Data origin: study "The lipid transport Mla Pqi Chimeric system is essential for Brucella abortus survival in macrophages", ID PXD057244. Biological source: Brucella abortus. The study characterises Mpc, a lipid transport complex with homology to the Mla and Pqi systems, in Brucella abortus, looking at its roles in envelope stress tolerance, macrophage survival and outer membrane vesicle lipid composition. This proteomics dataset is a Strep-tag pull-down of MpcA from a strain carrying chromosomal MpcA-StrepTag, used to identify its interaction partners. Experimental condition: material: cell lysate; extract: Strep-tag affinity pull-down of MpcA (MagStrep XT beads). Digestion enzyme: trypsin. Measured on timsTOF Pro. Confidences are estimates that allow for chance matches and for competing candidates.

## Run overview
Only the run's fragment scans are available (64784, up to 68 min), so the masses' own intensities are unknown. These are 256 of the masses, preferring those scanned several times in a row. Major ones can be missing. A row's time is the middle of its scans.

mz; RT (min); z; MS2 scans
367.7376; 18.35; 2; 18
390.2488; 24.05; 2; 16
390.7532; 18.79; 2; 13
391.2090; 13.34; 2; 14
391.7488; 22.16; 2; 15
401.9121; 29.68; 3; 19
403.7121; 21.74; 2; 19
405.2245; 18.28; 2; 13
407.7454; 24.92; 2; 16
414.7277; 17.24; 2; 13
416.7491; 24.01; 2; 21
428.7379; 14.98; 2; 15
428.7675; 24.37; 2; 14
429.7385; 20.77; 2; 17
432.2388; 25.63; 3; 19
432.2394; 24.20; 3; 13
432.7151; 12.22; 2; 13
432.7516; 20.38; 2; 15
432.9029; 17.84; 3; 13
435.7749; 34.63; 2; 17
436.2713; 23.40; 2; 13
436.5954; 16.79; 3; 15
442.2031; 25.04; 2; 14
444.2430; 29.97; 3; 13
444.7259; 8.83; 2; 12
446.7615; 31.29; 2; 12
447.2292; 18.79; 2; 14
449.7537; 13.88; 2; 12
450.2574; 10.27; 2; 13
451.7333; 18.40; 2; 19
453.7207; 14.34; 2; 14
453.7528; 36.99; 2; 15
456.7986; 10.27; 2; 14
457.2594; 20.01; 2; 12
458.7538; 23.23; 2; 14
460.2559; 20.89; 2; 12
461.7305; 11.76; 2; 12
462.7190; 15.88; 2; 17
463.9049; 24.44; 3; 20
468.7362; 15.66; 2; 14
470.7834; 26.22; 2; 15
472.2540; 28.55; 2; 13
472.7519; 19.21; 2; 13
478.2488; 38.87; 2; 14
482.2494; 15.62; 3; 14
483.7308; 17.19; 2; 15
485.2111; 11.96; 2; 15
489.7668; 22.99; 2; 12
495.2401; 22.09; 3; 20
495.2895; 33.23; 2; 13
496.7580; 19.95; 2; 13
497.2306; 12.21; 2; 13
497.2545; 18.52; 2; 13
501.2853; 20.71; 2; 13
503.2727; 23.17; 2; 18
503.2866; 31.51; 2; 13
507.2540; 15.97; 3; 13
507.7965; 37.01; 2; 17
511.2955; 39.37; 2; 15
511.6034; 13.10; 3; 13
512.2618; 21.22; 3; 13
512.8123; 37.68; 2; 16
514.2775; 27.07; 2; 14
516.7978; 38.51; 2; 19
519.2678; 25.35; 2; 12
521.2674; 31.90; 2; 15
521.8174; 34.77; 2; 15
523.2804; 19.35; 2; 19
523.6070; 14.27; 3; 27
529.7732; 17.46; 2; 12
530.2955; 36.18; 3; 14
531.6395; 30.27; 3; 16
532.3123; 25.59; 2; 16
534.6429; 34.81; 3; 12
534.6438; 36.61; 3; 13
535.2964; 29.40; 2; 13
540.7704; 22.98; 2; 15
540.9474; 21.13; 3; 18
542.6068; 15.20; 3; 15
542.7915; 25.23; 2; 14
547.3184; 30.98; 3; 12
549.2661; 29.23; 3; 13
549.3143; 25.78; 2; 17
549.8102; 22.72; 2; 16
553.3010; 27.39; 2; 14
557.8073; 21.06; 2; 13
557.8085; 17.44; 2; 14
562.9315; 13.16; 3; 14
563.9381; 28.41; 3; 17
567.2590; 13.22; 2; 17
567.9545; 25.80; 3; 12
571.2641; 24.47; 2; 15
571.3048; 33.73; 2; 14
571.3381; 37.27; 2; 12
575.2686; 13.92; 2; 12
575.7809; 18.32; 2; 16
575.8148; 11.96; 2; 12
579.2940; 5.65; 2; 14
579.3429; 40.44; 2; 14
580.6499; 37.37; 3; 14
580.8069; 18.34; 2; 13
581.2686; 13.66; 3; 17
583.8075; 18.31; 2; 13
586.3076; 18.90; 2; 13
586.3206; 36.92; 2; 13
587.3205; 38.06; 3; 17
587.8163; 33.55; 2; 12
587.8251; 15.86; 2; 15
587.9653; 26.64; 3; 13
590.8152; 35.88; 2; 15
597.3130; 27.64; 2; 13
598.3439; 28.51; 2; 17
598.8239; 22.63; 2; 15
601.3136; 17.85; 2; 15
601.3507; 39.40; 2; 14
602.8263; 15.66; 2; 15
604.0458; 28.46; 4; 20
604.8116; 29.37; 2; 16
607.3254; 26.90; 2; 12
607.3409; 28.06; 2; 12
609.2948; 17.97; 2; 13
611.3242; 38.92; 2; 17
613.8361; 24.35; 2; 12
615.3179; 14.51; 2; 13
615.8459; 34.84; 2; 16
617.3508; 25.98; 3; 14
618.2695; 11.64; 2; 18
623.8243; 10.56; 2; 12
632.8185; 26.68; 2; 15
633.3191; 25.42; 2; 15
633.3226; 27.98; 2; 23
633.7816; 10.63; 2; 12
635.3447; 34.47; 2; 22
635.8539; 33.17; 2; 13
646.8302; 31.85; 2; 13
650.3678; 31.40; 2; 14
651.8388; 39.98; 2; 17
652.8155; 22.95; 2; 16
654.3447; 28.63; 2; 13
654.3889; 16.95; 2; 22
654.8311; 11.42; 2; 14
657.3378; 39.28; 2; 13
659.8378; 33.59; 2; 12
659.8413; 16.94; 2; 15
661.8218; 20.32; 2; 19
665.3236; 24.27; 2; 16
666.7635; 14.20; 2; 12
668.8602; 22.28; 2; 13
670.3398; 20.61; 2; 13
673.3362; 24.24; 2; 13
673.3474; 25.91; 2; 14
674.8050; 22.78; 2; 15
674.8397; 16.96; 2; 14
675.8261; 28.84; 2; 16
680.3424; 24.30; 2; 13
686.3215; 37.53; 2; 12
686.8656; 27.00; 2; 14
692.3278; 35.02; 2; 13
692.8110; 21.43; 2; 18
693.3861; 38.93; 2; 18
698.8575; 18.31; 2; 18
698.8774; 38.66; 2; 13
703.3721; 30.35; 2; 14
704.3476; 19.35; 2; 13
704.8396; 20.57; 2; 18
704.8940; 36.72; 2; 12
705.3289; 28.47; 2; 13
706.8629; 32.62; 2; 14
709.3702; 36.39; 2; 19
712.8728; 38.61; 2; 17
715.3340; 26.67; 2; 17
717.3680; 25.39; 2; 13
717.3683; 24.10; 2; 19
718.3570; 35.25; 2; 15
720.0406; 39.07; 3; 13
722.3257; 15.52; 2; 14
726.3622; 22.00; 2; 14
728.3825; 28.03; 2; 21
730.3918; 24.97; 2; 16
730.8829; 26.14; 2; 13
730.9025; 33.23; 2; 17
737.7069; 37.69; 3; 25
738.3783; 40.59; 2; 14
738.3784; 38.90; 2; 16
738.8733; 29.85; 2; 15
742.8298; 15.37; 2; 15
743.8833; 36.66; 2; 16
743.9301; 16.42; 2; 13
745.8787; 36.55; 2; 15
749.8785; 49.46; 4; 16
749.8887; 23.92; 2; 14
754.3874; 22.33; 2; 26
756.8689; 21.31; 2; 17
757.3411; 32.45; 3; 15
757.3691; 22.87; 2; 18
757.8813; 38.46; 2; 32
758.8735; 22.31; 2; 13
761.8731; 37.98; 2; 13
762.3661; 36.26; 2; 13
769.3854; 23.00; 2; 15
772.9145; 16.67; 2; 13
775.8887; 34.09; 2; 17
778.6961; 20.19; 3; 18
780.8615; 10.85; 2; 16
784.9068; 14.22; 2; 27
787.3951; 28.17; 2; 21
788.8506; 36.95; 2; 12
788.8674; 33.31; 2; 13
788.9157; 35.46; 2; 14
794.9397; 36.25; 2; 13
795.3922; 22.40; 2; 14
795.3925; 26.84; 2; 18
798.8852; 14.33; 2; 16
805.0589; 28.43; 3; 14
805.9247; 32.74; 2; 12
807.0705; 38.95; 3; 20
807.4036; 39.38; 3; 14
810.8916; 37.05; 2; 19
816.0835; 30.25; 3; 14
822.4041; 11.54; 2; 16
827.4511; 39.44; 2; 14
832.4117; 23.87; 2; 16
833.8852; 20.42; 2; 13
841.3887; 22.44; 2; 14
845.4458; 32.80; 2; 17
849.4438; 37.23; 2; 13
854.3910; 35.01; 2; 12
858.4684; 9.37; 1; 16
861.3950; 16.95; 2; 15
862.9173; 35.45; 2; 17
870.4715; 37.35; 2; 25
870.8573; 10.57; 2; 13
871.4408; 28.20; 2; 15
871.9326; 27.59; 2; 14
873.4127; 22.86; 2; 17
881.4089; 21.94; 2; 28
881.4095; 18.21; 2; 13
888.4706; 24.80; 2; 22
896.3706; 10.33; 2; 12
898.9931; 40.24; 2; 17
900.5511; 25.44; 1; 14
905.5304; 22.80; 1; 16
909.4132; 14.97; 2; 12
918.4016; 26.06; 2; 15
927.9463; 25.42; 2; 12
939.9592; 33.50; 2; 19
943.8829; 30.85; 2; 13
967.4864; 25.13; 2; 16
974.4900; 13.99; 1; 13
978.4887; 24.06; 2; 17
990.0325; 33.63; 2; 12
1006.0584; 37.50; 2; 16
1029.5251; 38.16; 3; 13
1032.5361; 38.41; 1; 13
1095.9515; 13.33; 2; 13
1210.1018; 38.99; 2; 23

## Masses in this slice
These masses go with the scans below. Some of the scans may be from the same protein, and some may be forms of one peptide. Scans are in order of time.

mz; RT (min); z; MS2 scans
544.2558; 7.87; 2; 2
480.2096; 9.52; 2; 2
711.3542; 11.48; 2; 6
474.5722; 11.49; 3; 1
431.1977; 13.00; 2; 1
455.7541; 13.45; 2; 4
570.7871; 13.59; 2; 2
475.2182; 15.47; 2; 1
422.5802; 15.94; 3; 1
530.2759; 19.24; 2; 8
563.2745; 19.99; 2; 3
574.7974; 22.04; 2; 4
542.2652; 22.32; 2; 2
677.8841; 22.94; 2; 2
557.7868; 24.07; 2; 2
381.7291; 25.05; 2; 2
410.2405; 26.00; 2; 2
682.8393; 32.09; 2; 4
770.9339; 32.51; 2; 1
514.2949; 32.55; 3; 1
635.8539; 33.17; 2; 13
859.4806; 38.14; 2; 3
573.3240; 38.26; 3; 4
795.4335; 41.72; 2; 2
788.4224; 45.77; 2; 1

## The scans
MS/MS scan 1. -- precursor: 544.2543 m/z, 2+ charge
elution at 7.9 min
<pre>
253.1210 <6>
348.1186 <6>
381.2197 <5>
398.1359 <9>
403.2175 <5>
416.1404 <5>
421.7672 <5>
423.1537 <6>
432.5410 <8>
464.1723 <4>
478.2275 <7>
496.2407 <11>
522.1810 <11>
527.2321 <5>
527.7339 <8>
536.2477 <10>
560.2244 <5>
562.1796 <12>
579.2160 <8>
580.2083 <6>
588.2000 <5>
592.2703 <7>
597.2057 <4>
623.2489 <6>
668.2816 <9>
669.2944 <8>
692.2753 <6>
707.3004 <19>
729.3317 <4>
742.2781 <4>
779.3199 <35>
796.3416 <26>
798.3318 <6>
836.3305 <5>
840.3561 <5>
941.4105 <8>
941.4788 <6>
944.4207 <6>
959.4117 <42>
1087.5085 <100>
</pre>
Proposed peptide: KYQGDDYAK
Estimated confidence: 99%
Fragment assignments: y3 381.2197, y4 496.2407, y6 668.2816, y7 796.3416, y8 959.4117, b5 592.2703, b6 707.3004, b8 941.4105, y4-H2O 478.2275, y7-NH3 779.3199, precursor 1087.5085, int. QGDD 416.1404

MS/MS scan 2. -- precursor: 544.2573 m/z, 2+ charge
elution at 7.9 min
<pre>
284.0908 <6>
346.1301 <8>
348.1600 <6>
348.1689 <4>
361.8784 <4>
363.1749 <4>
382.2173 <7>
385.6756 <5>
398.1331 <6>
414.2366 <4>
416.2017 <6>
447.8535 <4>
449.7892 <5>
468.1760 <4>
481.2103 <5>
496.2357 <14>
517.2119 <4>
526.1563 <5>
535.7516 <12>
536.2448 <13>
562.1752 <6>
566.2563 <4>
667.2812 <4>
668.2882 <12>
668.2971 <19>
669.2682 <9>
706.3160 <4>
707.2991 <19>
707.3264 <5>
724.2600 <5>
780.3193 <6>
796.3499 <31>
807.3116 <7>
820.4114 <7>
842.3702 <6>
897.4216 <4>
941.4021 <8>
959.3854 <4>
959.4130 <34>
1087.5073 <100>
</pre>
Same precursor as scan 1 and at about the same time. The peaks in common include scan 1's b6, b8, y4, y6, y7 and y8.
Proposed peptide: KYQGDDYAK
Estimated confidence: 99%
Fragment assignments: y4 496.2357, y6 668.2882, y7 796.3499, y8 959.4130, b6 707.2991, b8 941.4021, precursor 1087.5073

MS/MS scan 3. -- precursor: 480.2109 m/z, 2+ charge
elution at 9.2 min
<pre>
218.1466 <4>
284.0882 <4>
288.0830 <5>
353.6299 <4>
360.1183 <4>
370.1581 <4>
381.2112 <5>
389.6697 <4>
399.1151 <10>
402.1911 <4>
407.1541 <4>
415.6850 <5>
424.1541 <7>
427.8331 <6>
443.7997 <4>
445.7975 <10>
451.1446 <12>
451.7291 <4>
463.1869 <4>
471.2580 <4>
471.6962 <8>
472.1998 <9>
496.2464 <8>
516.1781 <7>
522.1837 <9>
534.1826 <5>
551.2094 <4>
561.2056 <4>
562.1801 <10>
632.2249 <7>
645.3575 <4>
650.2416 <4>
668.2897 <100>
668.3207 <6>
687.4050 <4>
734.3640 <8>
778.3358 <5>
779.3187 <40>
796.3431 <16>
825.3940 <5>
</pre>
Relative to scan 1, the neutral mass is about 128.09 Da lighter. Recurring here: scan 1's y3, y4, y6 and y7.
Proposed peptide: YQGDDYAK
Estimated confidence: 99%
Fragment assignments: y2 218.1466, y3 381.2112, y4 496.2464, y6 668.2897, y7 796.3431, y7-H2O 778.3358, y7-NH3 779.3187, y7-H2O²⁺ 389.6697, b5-NH3 562.1801, precursor-NH3²⁺ 471.6962, int. GDD 288.0830, int. GDDY 451.1446, precursor-NH3²⁺ iso1 472.1998

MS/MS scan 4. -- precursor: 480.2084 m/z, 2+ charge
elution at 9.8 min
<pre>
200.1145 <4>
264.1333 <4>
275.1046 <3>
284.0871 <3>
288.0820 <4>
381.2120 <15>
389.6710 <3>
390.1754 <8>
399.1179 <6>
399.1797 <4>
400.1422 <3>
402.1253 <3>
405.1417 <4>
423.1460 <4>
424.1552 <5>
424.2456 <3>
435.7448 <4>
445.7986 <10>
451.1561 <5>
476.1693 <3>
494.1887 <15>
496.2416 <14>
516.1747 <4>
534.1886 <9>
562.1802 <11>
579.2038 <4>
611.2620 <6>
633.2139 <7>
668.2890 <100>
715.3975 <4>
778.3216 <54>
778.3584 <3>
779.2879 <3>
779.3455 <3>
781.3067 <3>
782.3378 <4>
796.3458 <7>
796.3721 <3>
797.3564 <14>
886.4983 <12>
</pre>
Same precursor as scan 3. Recurring here: that scan's y3, y4, y6 and y7.
Proposed peptide: YQGDDYAK
Estimated confidence: 99%
Fragment assignments: y3 381.2120, y4 496.2416, y5 611.2620, y6 668.2890, y7 796.3458, b5 579.2038, y7-H2O²⁺ 389.6710, b2-NH3 275.1046, b5-NH3 562.1802, a2 264.1333, int. GDD 288.0820

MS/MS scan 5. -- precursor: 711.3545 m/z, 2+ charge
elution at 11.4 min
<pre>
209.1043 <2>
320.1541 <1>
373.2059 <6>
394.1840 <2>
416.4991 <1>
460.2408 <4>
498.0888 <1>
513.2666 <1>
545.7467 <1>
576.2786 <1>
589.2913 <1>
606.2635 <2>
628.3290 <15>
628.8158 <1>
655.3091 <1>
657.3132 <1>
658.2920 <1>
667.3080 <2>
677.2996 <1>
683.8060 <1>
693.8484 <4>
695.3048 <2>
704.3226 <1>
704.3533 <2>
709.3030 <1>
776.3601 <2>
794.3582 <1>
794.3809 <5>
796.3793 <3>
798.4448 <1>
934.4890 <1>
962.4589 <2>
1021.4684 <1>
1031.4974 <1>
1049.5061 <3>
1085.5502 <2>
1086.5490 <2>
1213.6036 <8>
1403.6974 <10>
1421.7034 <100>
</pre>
Proposed peptide: HAQGETAVPASPEK
Estimated confidence: 99%
Fragment assignments: y3 373.2059, y4 460.2408, y6 628.3290, y8 798.4448, y11 1085.5502, y12 1213.6036, b2 209.1043, b4 394.1840, b7 695.3048, b8 794.3809, b10 962.4589, b11 1049.5061, y5-H2O 513.2666, b6-H2O 606.2635, b7-H2O 677.2996, b8-H2O 776.3601, b11-H2O 1031.4974, precursor 1421.7034, y11 iso1 1086.5490

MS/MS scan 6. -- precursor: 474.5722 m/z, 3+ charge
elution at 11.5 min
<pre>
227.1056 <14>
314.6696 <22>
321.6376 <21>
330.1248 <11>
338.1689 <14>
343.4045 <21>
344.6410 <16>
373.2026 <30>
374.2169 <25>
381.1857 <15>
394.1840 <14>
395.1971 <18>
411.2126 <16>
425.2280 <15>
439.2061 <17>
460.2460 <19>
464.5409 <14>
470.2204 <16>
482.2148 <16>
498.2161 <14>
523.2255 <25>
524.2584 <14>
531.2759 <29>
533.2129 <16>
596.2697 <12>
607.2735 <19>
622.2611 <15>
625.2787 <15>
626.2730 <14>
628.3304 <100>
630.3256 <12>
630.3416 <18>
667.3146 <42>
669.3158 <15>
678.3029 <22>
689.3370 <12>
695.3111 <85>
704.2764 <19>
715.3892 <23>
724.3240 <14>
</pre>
The same neutral mass as scan 5, at another charge and at about the same time. The peaks in common include that scan's b4, b7, y4 and y6.
Proposed peptide: HAQGETAVPASPEK
Estimated confidence: 99%
Fragment assignments: y4 460.2460, y5 531.2759, y6 628.3304, y6²⁺ 314.6696, b4 394.1840, b5 523.2255, b7 695.3111, a7 667.3146

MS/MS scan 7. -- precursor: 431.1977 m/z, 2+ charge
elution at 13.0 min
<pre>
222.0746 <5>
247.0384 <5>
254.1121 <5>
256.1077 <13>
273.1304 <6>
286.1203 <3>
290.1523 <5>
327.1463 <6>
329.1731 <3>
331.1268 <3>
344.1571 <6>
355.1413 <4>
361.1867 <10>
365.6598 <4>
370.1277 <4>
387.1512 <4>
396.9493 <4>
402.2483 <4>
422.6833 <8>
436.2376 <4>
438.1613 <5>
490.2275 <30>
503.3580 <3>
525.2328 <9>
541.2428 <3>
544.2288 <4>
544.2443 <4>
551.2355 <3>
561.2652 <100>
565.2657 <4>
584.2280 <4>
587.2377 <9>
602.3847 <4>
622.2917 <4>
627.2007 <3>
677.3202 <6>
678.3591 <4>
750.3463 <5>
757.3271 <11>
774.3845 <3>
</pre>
Proposed peptide: NWAEADR
Estimated confidence: 95%
Fragment assignments: y3 361.1867, y4 490.2275, y5 561.2652, y3-NH3 344.1571, y5-NH3 544.2288, y6-NH3²⁺ 365.6598, b3-NH3 355.1413, a2 273.1304, precursor-NH3²⁺ 422.6833, int. AEAD 387.1512

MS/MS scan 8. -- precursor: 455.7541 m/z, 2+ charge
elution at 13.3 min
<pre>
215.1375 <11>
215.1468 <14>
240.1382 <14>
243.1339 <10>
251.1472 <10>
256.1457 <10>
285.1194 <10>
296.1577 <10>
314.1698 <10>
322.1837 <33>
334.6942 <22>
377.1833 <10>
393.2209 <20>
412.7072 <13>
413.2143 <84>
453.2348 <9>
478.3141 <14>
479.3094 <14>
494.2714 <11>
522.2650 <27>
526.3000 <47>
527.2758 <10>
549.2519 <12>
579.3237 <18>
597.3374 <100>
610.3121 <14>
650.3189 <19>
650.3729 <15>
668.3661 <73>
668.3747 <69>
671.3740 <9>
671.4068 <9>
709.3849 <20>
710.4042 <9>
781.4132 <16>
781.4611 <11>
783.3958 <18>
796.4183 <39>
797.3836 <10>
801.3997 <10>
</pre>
Proposed peptide: ELAALHEK
Estimated confidence: 99%
Fragment assignments: y3 413.2143, y4 526.3000, y5 597.3374, y6 668.3747, y6²⁺ 334.6942, y7 781.4611, b2 243.1339, b3 314.1698, y5-H2O 579.3237, y6-H2O 650.3729, b3-H2O 296.1577, a2 215.1375

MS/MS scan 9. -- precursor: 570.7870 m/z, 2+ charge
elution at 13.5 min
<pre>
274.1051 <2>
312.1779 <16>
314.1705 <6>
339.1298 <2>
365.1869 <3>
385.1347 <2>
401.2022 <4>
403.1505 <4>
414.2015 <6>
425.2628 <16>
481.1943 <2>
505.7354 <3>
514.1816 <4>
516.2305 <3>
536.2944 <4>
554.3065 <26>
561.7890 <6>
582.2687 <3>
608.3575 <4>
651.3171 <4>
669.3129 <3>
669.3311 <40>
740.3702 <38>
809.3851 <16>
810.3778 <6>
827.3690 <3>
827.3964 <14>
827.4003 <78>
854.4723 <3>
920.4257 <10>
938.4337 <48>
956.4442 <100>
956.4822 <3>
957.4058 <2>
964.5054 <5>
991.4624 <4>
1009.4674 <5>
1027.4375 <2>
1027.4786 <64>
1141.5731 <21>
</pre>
Proposed peptide: LAESADELHR
Estimated confidence: 99%
Fragment assignments: y2 312.1779, y3 425.2628, y4 554.3065, y5 669.3311, y6 740.3702, y7 827.4003, y7²⁺ 414.2015, y8 956.4442, y9 1027.4786, b3 314.1705, b4 401.2022, y4-H2O 536.2944, y5-H2O 651.3171, y7-H2O 809.3851, y7-NH3 810.3778, y8-H2O 938.4337, y9-H2O 1009.4674, y9-NH3²⁺ 505.7354, int. SAD 274.1051

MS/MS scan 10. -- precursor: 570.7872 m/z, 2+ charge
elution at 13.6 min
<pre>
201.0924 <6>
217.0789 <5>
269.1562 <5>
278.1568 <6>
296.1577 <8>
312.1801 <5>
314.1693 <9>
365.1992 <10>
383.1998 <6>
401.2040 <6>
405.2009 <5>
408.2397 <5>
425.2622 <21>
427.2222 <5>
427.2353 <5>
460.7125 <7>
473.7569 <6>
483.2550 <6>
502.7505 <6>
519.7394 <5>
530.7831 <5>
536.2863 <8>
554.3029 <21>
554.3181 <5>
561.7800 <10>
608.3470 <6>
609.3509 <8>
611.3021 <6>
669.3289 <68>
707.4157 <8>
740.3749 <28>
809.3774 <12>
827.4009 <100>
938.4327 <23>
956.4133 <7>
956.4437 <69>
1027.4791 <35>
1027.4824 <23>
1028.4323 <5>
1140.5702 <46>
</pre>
Same precursor as scan 9 and at about the same time. The peaks in common include that scan's y2, y3, y4, y5, y6, y7, y8 and y9.
Proposed peptide: LAESADELHR
Estimated confidence: 99%
Fragment assignments: y2 312.1801, y3 425.2622, y4 554.3029, y5 669.3289, y6 740.3749, y7 827.4009, y8 956.4437, y9 1027.4791, b3 314.1693, b4 401.2040, y3-NH3 408.2397, y4-H2O 536.2863, y7-H2O 809.3774, y7-H2O²⁺ 405.2009, y8-H2O 938.4327, b3-H2O 296.1577, b4-H2O 383.1998, precursor-H2O²⁺ 561.7800, precursor 1140.5702

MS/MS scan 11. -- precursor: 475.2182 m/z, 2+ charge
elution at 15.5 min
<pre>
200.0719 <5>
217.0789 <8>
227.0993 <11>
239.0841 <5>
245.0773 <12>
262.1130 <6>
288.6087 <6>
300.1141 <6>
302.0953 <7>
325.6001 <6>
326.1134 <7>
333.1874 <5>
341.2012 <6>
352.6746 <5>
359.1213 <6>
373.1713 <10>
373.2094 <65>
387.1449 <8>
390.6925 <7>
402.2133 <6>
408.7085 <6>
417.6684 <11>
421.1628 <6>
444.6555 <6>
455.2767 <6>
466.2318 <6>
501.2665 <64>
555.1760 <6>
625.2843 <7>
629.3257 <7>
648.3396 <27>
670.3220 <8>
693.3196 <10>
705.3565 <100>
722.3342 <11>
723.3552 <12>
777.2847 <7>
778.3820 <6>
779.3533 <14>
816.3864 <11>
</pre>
Proposed peptide: DEGFGAPEK
Estimated confidence: 99%
Fragment assignments: y3 373.2094, y5 501.2665, y6 648.3396, y7 705.3565, b2 245.0773, b3 302.0953, y8-H2O 816.3864, a2 217.0789

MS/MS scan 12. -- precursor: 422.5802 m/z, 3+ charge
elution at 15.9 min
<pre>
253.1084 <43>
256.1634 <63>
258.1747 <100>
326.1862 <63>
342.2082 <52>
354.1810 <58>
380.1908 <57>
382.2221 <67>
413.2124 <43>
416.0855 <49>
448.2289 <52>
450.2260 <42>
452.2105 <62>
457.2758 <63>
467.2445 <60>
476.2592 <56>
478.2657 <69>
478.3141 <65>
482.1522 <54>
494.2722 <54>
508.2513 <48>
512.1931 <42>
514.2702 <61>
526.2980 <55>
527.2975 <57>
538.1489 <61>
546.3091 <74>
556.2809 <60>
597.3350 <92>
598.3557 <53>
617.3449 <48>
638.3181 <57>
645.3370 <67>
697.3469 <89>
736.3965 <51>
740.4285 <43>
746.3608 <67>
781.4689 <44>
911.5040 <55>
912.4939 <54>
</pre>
Against scan 8, the neutral mass is about 355.23 Da heavier. Recurring here: that scan's y3, y4 and y5. Shifted by that mass: that scan's b2 to 598.3557 (b5 here).
Proposed peptide: LNKELAALHEK
Estimated confidence: 99%
Fragment assignments: y3 413.2124, y4 526.2980, y5 597.3350, b5 598.3557, b7 740.4285, y7-H2O²⁺ 382.2221

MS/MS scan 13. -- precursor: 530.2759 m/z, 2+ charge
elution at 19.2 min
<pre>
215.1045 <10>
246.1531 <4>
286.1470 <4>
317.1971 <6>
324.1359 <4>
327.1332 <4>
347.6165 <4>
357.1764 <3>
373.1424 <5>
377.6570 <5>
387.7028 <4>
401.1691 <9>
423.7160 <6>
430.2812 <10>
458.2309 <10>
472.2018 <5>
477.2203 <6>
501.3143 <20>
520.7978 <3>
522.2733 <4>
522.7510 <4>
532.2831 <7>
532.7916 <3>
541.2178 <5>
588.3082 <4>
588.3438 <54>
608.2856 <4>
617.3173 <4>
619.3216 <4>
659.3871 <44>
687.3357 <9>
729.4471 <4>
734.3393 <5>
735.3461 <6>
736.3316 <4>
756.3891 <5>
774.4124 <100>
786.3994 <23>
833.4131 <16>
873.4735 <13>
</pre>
Proposed peptide: ADVDASAIAAR
Estimated confidence: 99%
Fragment assignments: y2 246.1531, y3 317.1971, y4 430.2812, y5 501.3143, y6 588.3438, y7 659.3871, y8 774.4124, y8²⁺ 387.7028, y9 873.4735, b4 401.1691, b5 472.2018, y8-H2O 756.3891, b6-H2O 541.2178, int. DV 215.1045

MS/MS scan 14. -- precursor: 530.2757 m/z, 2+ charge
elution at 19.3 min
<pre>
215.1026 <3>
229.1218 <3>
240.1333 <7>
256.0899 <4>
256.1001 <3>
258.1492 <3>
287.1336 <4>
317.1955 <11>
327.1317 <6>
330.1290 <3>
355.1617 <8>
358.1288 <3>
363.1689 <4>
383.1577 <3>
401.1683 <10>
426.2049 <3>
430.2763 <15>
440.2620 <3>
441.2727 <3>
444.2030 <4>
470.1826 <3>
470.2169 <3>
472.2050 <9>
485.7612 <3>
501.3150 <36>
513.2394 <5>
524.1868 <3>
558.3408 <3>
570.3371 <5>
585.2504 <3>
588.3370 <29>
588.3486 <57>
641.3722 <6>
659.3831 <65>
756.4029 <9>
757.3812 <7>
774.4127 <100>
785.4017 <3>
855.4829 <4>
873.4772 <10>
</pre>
Same precursor as scan 13 and at about the same time. The peaks in common include scan 13's b5, y3, y4, y5, y6, y7, y8 and y9.
Proposed peptide: ADVDASAIAAR
Estimated confidence: 99%
Fragment assignments: y3 317.1955, y4 430.2763, y5 501.3150, y6 588.3486, y7 659.3831, y8 774.4127, y9 873.4772, b4 401.1683, b5 472.2050, y6-H2O 570.3371, y7-H2O 641.3722, y8-H2O 756.4029, y8-NH3 757.3812, b4-H2O 383.1577, int. DV 215.1026, int. DVD 330.1290

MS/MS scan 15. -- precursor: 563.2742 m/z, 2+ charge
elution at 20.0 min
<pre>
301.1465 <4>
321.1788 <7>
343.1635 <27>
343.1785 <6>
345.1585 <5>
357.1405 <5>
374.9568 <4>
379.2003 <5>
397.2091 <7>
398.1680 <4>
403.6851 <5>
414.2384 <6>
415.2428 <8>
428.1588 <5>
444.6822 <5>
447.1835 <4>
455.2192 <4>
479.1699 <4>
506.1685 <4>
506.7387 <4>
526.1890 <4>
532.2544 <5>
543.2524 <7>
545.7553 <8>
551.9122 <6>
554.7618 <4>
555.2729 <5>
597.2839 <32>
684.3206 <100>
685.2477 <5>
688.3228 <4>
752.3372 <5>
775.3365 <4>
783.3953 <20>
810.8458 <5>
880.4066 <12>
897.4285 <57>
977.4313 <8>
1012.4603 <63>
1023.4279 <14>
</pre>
Proposed peptide: unknown

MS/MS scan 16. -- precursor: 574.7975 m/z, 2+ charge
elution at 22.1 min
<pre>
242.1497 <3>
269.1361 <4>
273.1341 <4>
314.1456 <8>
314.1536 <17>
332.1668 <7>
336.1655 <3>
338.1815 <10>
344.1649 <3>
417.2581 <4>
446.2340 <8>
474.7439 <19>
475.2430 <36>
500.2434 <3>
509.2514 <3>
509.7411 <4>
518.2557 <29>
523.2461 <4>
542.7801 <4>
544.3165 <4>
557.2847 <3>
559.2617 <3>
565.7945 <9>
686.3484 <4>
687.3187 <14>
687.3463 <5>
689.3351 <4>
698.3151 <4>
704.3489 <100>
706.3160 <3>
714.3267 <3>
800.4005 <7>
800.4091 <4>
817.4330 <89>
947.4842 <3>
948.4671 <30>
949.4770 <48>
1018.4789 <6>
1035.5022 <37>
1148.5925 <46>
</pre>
Proposed peptide: LSMLQTHYR
Estimated confidence: 99%
Fragment assignments: y2 338.1815, y3 475.2430, y5 704.3489, y6 817.4330, y7 948.4671, y7²⁺ 474.7439, y8 1035.5022, y8²⁺ 518.2557, b3 332.1668, y4-NH3 559.2617, y5-H2O 686.3484, y5-NH3 687.3187, y5-NH3²⁺ 344.1649, y6-NH3 800.4091, y8-NH3 1018.4789, y8-H2O²⁺ 509.2514, y8-NH3²⁺ 509.7411, b3-H2O 314.1536, precursor-H2O²⁺ 565.7945, precursor 1148.5925, int. LQ 242.1497

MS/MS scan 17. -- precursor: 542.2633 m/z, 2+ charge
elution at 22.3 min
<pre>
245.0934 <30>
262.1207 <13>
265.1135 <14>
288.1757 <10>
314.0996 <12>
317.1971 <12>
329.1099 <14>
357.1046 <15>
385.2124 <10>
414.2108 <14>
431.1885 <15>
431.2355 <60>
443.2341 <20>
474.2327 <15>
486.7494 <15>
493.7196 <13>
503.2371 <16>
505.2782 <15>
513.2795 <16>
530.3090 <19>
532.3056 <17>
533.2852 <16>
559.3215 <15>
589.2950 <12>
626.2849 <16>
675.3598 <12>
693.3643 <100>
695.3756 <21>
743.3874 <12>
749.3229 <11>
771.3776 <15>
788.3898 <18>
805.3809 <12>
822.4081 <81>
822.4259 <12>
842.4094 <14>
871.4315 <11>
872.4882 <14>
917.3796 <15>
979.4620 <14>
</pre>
Proposed peptide: NFEYVNAAR
Estimated confidence: 99%
Fragment assignments: y3 317.1971, y4 431.2355, y5 530.3090, y6 693.3643, y7 822.4081, b2 262.1207, y4-NH3 414.2108, y5-NH3 513.2795, y7-NH3 805.3809, b2-NH3 245.0934, b6-H2O 749.3229

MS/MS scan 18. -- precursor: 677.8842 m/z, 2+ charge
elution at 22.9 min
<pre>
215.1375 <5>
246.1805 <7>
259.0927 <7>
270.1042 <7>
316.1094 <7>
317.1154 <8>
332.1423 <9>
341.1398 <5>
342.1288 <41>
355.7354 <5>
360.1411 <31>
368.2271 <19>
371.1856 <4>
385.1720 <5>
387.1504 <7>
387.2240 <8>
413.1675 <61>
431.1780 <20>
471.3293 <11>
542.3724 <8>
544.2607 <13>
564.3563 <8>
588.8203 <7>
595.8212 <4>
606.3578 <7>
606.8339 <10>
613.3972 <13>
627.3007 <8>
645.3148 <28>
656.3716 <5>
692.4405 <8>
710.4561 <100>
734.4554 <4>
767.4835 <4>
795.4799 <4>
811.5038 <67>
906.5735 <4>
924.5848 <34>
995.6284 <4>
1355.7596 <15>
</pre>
Proposed peptide: [Acetyl]-TDTALTPAAKPVK
Estimated confidence: 99%
Fragment assignments: y2 246.1805, y4 471.3293, y5 542.3724, y6 613.3972, y7 710.4561, y7²⁺ 355.7354, y8 811.5038, y9 924.5848, y10 995.6284, y12²⁺ 606.3578, b2 259.0927, b3 360.1411, b4 431.1780, b5 544.2607, b6 645.3148, y9-H2O 906.5735, b3-H2O 342.1288, b4-H2O 413.1675, b6-H2O 627.3007, b12-H2O²⁺ 595.8212, a3 332.1423, int. LT 215.1375, int. PAAK 368.2271, int. TALT 387.2240

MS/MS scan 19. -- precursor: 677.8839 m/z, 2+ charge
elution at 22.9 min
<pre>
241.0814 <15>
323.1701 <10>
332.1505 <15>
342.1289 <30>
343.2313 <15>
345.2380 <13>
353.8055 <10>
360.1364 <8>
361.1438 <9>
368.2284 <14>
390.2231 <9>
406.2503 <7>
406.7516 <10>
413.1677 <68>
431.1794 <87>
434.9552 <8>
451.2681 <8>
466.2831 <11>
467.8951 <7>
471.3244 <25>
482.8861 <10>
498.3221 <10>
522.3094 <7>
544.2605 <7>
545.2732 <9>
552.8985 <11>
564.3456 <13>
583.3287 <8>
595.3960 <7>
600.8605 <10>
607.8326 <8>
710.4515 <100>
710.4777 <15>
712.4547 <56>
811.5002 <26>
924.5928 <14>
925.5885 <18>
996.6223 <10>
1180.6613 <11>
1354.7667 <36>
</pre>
Same precursor as scan 18 and at about the same time. Shared peaks include that scan's b3, b4, b5, y4, y7, y8 and y9.
Proposed peptide: [Acetyl]-TDTALTPAAKPVK
Estimated confidence: 99%
Fragment assignments: y3 343.2313, y4 471.3244, y7 710.4515, y8 811.5002, y8²⁺ 406.2503, y9 924.5928, y10²⁺ 498.3221, b3 360.1364, b4 431.1794, b5 544.2605, b2-H2O 241.0814, b3-H2O 342.1289, b4-H2O 413.1677, a3 332.1505, int. PAAK 368.2284, int. PAAKPV 564.3456

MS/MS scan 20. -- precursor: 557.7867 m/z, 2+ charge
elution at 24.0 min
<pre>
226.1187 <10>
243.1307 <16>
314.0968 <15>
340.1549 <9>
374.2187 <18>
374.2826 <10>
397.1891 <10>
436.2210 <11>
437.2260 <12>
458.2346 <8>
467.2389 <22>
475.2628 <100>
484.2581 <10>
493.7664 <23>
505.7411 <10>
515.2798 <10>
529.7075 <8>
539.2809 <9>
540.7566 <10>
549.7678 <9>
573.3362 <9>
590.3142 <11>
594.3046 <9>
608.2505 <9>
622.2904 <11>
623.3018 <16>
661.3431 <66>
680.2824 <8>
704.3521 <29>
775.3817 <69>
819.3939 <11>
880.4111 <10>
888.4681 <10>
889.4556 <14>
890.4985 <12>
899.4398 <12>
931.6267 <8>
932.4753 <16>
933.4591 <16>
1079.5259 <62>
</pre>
Proposed peptide: EPINWTAQR
Estimated confidence: 99%
Fragment assignments: y3 374.2187, y4 475.2628, y5 661.3431, y6 775.3817, y7 888.4681, y4-NH3 458.2346, y8-H2O²⁺ 484.2581, b4-H2O 436.2210

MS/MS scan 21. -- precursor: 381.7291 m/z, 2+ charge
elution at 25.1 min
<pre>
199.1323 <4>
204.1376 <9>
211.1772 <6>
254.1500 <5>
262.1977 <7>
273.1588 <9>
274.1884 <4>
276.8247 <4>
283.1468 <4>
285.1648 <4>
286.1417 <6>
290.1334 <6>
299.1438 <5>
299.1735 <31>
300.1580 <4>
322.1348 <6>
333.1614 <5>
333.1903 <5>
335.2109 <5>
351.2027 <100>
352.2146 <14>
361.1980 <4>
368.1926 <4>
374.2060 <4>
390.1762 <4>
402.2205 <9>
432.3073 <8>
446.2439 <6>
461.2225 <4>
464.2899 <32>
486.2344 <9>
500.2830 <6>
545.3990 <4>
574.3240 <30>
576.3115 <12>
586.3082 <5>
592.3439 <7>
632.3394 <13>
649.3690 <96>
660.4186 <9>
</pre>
Proposed peptide: LGQIFGK
Estimated confidence: 99%
Fragment assignments: y2 204.1376, y3 351.2027, y4 464.2899, y5 592.3439, y6 649.3690, b3 299.1735, y6-NH3 632.3394, int. GQIF 446.2439

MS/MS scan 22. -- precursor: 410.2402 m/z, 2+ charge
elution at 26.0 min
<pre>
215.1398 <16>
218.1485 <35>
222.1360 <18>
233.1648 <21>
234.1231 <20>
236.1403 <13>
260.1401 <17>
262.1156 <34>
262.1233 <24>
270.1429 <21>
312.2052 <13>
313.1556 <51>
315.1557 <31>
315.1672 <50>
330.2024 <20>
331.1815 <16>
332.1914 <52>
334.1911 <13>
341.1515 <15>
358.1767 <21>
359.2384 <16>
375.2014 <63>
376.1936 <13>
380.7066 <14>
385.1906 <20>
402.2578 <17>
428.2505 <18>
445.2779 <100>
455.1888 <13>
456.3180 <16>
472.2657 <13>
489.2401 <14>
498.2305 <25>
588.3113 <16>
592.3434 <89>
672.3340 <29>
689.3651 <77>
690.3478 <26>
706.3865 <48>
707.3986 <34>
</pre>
Proposed peptide: LNFINAK
Estimated confidence: 99%
Fragment assignments: y2 218.1485, y3 332.1914, y4 445.2779, y5 592.3434, y6 706.3865, b3 375.2014, y3-NH3 315.1672, y4-NH3 428.2505, y6-NH3 689.3651, b3-NH3 358.1767, int. NF-CO 234.1231, int. NF 262.1156, int. NFIN 489.2401

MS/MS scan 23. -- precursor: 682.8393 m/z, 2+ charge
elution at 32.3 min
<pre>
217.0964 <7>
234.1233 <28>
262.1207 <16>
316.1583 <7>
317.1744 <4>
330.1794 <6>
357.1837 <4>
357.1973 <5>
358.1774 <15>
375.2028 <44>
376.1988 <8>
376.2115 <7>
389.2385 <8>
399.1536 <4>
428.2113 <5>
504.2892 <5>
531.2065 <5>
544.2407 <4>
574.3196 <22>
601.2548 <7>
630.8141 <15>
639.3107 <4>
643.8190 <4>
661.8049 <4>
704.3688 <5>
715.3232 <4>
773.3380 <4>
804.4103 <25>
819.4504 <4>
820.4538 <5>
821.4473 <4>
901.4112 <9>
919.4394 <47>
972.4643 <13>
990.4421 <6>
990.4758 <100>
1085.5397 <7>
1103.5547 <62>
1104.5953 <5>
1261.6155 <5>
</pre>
Proposed peptide: NFIADTEANIEK
Estimated confidence: 99%
Fragment assignments: y3 389.2385, y5 574.3196, y7 804.4103, y8 919.4394, y9 990.4758, y10 1103.5547, b2 262.1207, b3 375.2028, y9-H2O 972.4643, y10-H2O 1085.5397, b3-H2O 357.1973, b3-NH3 358.1774, b5-NH3 544.2407, b7-H2O 773.3380, a2 234.1233, int. EANI 428.2113

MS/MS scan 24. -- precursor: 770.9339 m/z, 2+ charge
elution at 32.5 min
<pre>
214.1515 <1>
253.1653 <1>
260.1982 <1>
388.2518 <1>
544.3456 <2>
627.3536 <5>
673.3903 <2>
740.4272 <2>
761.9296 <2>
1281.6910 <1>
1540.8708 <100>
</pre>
Proposed peptide: IRDELLQEGVQLK
Estimated confidence: 90%
Fragment assignments: y2 260.1982, y3 388.2518, y5 544.3456, y6 673.3903, b5 627.3536, b6 740.4272, b11 1281.6910, b2-NH3 253.1653, precursor-H2O²⁺ 761.9296, precursor 1540.8708

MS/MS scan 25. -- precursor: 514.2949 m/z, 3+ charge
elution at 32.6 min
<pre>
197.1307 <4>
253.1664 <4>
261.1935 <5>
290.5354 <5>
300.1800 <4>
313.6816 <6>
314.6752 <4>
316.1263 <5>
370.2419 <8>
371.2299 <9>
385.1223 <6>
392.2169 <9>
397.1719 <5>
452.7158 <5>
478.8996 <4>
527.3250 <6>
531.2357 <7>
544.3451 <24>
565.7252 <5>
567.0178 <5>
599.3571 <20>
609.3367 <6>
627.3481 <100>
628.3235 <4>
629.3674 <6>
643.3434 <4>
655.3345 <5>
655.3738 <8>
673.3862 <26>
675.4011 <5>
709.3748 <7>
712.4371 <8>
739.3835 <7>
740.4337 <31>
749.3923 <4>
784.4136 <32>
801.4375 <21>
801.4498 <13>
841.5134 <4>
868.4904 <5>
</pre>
Same neutral mass as scan 24, at another charge and at about the same time. Recurring here: that scan's b5, b6, y5 and y6.
Proposed peptide: IRDELLQEGVQLK
Estimated confidence: 90%
Fragment assignments: y5 544.3451, y6 673.3862, y7 801.4498, b5 627.3481, b6 740.4337, b7 868.4904, y3-NH3 371.2299, y5-NH3 527.3250, y6-H2O 655.3738, y7-NH3 784.4136, y7-H2O²⁺ 392.2169, b2-NH3 253.1664, b5-H2O 609.3367, a5 599.3571, a6 712.4371

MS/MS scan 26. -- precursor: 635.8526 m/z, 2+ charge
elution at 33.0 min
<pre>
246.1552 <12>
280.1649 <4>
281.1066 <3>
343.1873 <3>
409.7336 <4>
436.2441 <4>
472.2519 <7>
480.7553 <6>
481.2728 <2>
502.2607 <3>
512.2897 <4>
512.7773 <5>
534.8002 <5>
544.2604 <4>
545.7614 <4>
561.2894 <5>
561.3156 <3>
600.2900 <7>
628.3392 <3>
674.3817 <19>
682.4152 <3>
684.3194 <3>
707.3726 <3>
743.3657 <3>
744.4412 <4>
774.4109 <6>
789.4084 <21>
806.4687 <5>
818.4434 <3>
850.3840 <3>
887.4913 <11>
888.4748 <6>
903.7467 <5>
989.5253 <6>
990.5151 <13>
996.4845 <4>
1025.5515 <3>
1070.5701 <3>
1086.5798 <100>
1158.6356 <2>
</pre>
Proposed peptide: IAPTVDLTVDAR
Estimated confidence: 99%
Fragment assignments: y2 246.1552, y6 674.3817, y7 789.4084, y8 888.4748, y9 989.5253, y10 1086.5798, b10 1025.5515

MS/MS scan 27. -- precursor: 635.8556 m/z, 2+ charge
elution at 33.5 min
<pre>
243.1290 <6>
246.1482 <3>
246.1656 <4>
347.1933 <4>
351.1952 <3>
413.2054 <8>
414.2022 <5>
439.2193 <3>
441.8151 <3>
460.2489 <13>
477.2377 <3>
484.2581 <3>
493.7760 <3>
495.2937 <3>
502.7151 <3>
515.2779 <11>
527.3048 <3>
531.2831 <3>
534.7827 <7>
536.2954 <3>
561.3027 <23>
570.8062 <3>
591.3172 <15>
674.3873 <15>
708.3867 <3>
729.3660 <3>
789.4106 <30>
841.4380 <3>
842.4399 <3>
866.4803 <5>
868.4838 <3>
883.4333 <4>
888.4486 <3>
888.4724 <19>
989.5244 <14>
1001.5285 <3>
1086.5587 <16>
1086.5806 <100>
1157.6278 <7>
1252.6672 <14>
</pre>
The same precursor as scan 26 and at about the same time. The peaks in common include scan 26's y6, y7, y8, y9 and y10.
Proposed peptide: IAPTVDLTVDAR
Estimated confidence: 99%
Fragment assignments: y4 460.2489, y5 561.3027, y6 674.3873, y7 789.4106, y8 888.4724, y9 989.5244, y10 1086.5806, y11 1157.6278, y10-H2O²⁺ 534.7827, y11-NH3²⁺ 570.8062, int. PTVD 413.2054

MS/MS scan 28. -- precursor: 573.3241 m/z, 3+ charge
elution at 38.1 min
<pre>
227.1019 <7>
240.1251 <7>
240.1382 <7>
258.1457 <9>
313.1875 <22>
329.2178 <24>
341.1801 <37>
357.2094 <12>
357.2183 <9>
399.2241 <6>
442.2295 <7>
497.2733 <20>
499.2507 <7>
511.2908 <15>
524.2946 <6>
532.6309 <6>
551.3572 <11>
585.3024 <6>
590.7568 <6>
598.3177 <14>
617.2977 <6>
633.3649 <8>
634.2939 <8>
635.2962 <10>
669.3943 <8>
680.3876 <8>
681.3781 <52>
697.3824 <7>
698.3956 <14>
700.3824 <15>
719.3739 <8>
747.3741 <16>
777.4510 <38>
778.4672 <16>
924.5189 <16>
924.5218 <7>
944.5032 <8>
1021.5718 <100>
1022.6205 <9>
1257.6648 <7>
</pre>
Proposed peptide: VTGVPSGVPFPEYLKK
Estimated confidence: 99%
Fragment assignments: y4 551.3572, y5 680.3876, y6 777.4510, y7 924.5189, y8 1021.5718, y8²⁺ 511.2908, y12²⁺ 681.3781, b3 258.1457, b4 357.2094, b7 598.3177, b8 697.3824, b3-H2O 240.1382, a4 329.2178, a8 669.3943, int. PE 227.1019, int. GVPS 341.1801, int. PSGVPF 585.3024, int. PFPEYL 747.3741

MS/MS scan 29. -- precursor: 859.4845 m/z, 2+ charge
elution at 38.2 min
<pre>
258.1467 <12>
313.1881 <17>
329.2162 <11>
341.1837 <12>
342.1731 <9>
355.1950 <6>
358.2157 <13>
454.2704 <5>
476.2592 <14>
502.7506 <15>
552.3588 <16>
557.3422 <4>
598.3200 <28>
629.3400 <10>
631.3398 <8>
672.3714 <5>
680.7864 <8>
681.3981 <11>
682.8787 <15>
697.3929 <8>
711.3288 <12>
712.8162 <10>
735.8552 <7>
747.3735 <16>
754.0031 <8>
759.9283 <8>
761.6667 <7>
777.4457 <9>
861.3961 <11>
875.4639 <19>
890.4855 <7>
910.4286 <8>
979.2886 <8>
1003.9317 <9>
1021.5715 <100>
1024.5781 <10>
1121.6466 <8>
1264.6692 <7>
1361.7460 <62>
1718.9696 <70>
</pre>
The same neutral mass as scan 28, at another charge and at about the same time. Shared peaks include scan 28's b3, b7, b8, y6 and y8.
Proposed peptide: VTGVPSGVPFPEYLKK
Estimated confidence: 90%
Fragment assignments: y6 777.4457, y8 1021.5715, y11 1264.6692, y12 1361.7460, b3 258.1467, b5 454.2704, b7 598.3200, b8 697.3929, y12-H2O²⁺ 672.3714, int. GVPS 341.1837, int. TGVP 355.1950, int. PFPEYL 747.3735

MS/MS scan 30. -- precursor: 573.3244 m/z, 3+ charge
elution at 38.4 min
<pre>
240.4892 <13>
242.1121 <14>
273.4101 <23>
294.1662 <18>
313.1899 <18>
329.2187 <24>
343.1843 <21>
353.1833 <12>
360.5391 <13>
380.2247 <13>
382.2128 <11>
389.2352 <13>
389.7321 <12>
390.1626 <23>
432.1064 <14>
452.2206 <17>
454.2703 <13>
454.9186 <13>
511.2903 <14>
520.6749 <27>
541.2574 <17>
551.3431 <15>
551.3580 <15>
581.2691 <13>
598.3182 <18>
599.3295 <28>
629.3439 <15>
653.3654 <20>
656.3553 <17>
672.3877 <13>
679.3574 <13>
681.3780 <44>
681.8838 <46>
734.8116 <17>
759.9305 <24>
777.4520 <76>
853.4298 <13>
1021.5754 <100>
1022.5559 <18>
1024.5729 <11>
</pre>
Same precursor as scan 28 and at about the same time. The peaks in common include that scan's b7, y4, y6, y8, y8²⁺ and y12²⁺.
Proposed peptide: VTGVPSGVPFPEYLKK
Estimated confidence: 90%
Fragment assignments: y4 551.3580, y6 777.4520, y6²⁺ 389.2352, y8 1021.5754, y8²⁺ 511.2903, y12²⁺ 681.3780, b5 454.2703, b7 598.3182, y6-H2O²⁺ 380.2247, int. PSG 242.1121, y12²⁺ iso1 681.8838

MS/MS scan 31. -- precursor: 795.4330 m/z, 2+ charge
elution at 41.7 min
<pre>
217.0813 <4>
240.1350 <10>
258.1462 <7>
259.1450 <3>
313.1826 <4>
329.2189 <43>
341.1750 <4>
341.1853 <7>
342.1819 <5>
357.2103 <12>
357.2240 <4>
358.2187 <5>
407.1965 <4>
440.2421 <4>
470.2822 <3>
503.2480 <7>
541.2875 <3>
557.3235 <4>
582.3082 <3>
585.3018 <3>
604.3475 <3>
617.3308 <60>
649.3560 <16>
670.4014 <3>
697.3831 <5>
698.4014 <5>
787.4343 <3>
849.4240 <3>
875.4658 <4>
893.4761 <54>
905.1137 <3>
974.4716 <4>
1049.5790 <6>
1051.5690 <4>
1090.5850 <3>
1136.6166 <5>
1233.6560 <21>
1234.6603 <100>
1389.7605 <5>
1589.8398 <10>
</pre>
Against scan 28, this peptide measures about 128.10 Da lighter. Shared peaks include that scan's b3, b4 and b8. Moved by the same mass, divided by the ion's charge: scan 28's y6 to 649.3560 (y5 here), y8 to 893.4761 (y7 here), y12²⁺ to 617.3308 (y11²⁺ here).
Proposed peptide: VTGVPSGVPFPEYLK
Estimated confidence: 99%
Fragment assignments: y5 649.3560, y7 893.4761, y9 1049.5790, y10 1136.6166, y11 1233.6560, y11²⁺ 617.3308, y13 1389.7605, b3 258.1462, b4 357.2103, b6 541.2875, b8 697.3831, y7-H2O 875.4658, b3-H2O 240.1350, a4 329.2189, int. GVPS 341.1853, int. PFP 342.1819, int. PEYL 503.2480, int. PSGVPF 585.3018

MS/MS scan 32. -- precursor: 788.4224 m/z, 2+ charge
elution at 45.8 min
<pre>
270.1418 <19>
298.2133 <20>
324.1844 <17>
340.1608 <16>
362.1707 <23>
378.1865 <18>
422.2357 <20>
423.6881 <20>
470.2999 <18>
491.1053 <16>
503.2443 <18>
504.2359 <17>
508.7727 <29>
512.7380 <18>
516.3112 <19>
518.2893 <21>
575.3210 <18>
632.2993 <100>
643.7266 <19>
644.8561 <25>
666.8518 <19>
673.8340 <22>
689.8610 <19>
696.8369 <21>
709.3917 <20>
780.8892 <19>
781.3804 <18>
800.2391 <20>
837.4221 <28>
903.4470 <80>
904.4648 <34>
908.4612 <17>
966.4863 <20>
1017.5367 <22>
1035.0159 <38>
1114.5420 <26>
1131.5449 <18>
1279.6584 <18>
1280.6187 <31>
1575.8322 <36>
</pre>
Proposed peptide: VVVFDLASLDNLDR
Estimated confidence: 90%
Fragment assignments: y5 632.2993, y8 903.4470, y9²⁺ 508.7727, y10 1131.5449, b3 298.2133, y10-NH3 1114.5420, precursor 1575.8322, int. VFD 362.1707

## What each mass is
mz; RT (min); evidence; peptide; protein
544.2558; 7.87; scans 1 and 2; KYQGDDYAK; Iron compound ABC transporter, periplasmic iron (Q578G4)
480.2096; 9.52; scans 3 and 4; YQGDDYAK; Iron compound ABC transporter, periplasmic iron (Q578G4)
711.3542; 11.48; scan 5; HAQGETAVPASPEK; Iron compound ABC transporter, periplasmic iron (Q578G4)
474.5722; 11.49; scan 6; HAQGETAVPASPEK; Iron compound ABC transporter, periplasmic iron (Q578G4)
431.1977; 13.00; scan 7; NWAEADR; cysS
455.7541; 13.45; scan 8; ELAALHEK; Iron compound ABC transporter, periplasmic iron (Q578G4)
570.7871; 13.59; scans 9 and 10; LAESADELHR; cysS
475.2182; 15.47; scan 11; DEGFGAPEK; cysS
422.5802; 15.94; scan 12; LNKELAALHEK; Iron compound ABC transporter, periplasmic iron (Q578G4)
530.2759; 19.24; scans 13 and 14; ADVDASAIAAR; cysS
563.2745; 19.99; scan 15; unknown; -
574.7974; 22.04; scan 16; LSMLQTHYR; cysS
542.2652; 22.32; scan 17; NFEYVNAAR; ABC transporter, permease protein (Q57G04)
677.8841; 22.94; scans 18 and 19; [Acetyl]-TDTALTPAAKPVK; ABC transporter, permease protein (Q57G04)
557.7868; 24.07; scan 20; EPINWTAQR; cysS
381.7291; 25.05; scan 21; LGQIFGK; Iron compound ABC transporter, periplasmic iron (Q578G4)
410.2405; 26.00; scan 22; LNFINAK; cysS
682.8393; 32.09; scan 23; NFIADTEANIEK; Iron compound ABC transporter, periplasmic iron (Q578G4)
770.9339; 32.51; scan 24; IRDELLQEGVQLK; cysS
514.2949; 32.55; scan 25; IRDELLQEGVQLK; cysS
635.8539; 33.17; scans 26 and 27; IAPTVDLTVDAR; Iron compound ABC transporter, periplasmic iron (Q578G4)
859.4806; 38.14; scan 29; VTGVPSGVPFPEYLKK; Iron compound ABC transporter, periplasmic iron (Q578G4)
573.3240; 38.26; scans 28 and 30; VTGVPSGVPFPEYLKK; Iron compound ABC transporter, periplasmic iron (Q578G4)
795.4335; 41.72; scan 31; VTGVPSGVPFPEYLK; Iron compound ABC transporter, periplasmic iron (Q578G4)
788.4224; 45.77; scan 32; VVVFDLASLDNLDR; Iron compound ABC transporter, periplasmic iron (Q578G4)

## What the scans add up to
- Scans 1, 2, 3, 4, 5, 6, 8, 12, 21, 23, 26, 27, 28, 29, 30, 31 and 32: 11 peptides of Iron compound ABC transporter, periplasmic iron (BruAb2_0553, Q578G4). These scans cover residues 40-67, 72-95, 131-161 and 172-182 of its 315 residues.
- Scans 7, 9, 10, 11, 13, 14, 16, 20, 22, 24 and 25: 8 peptides of Cysteine--tRNA ligase (cysS, Q57E65). These scans cover residues 343-370, 377-385, 447-457 and 462-488 of its 506 residues.
- Scans 17, 18 and 19: 2 peptides of ABC transporter, permease protein (BruAb1_0007, Q57G04). These scans cover residues 2-14 and 268-276 of its 379 residues.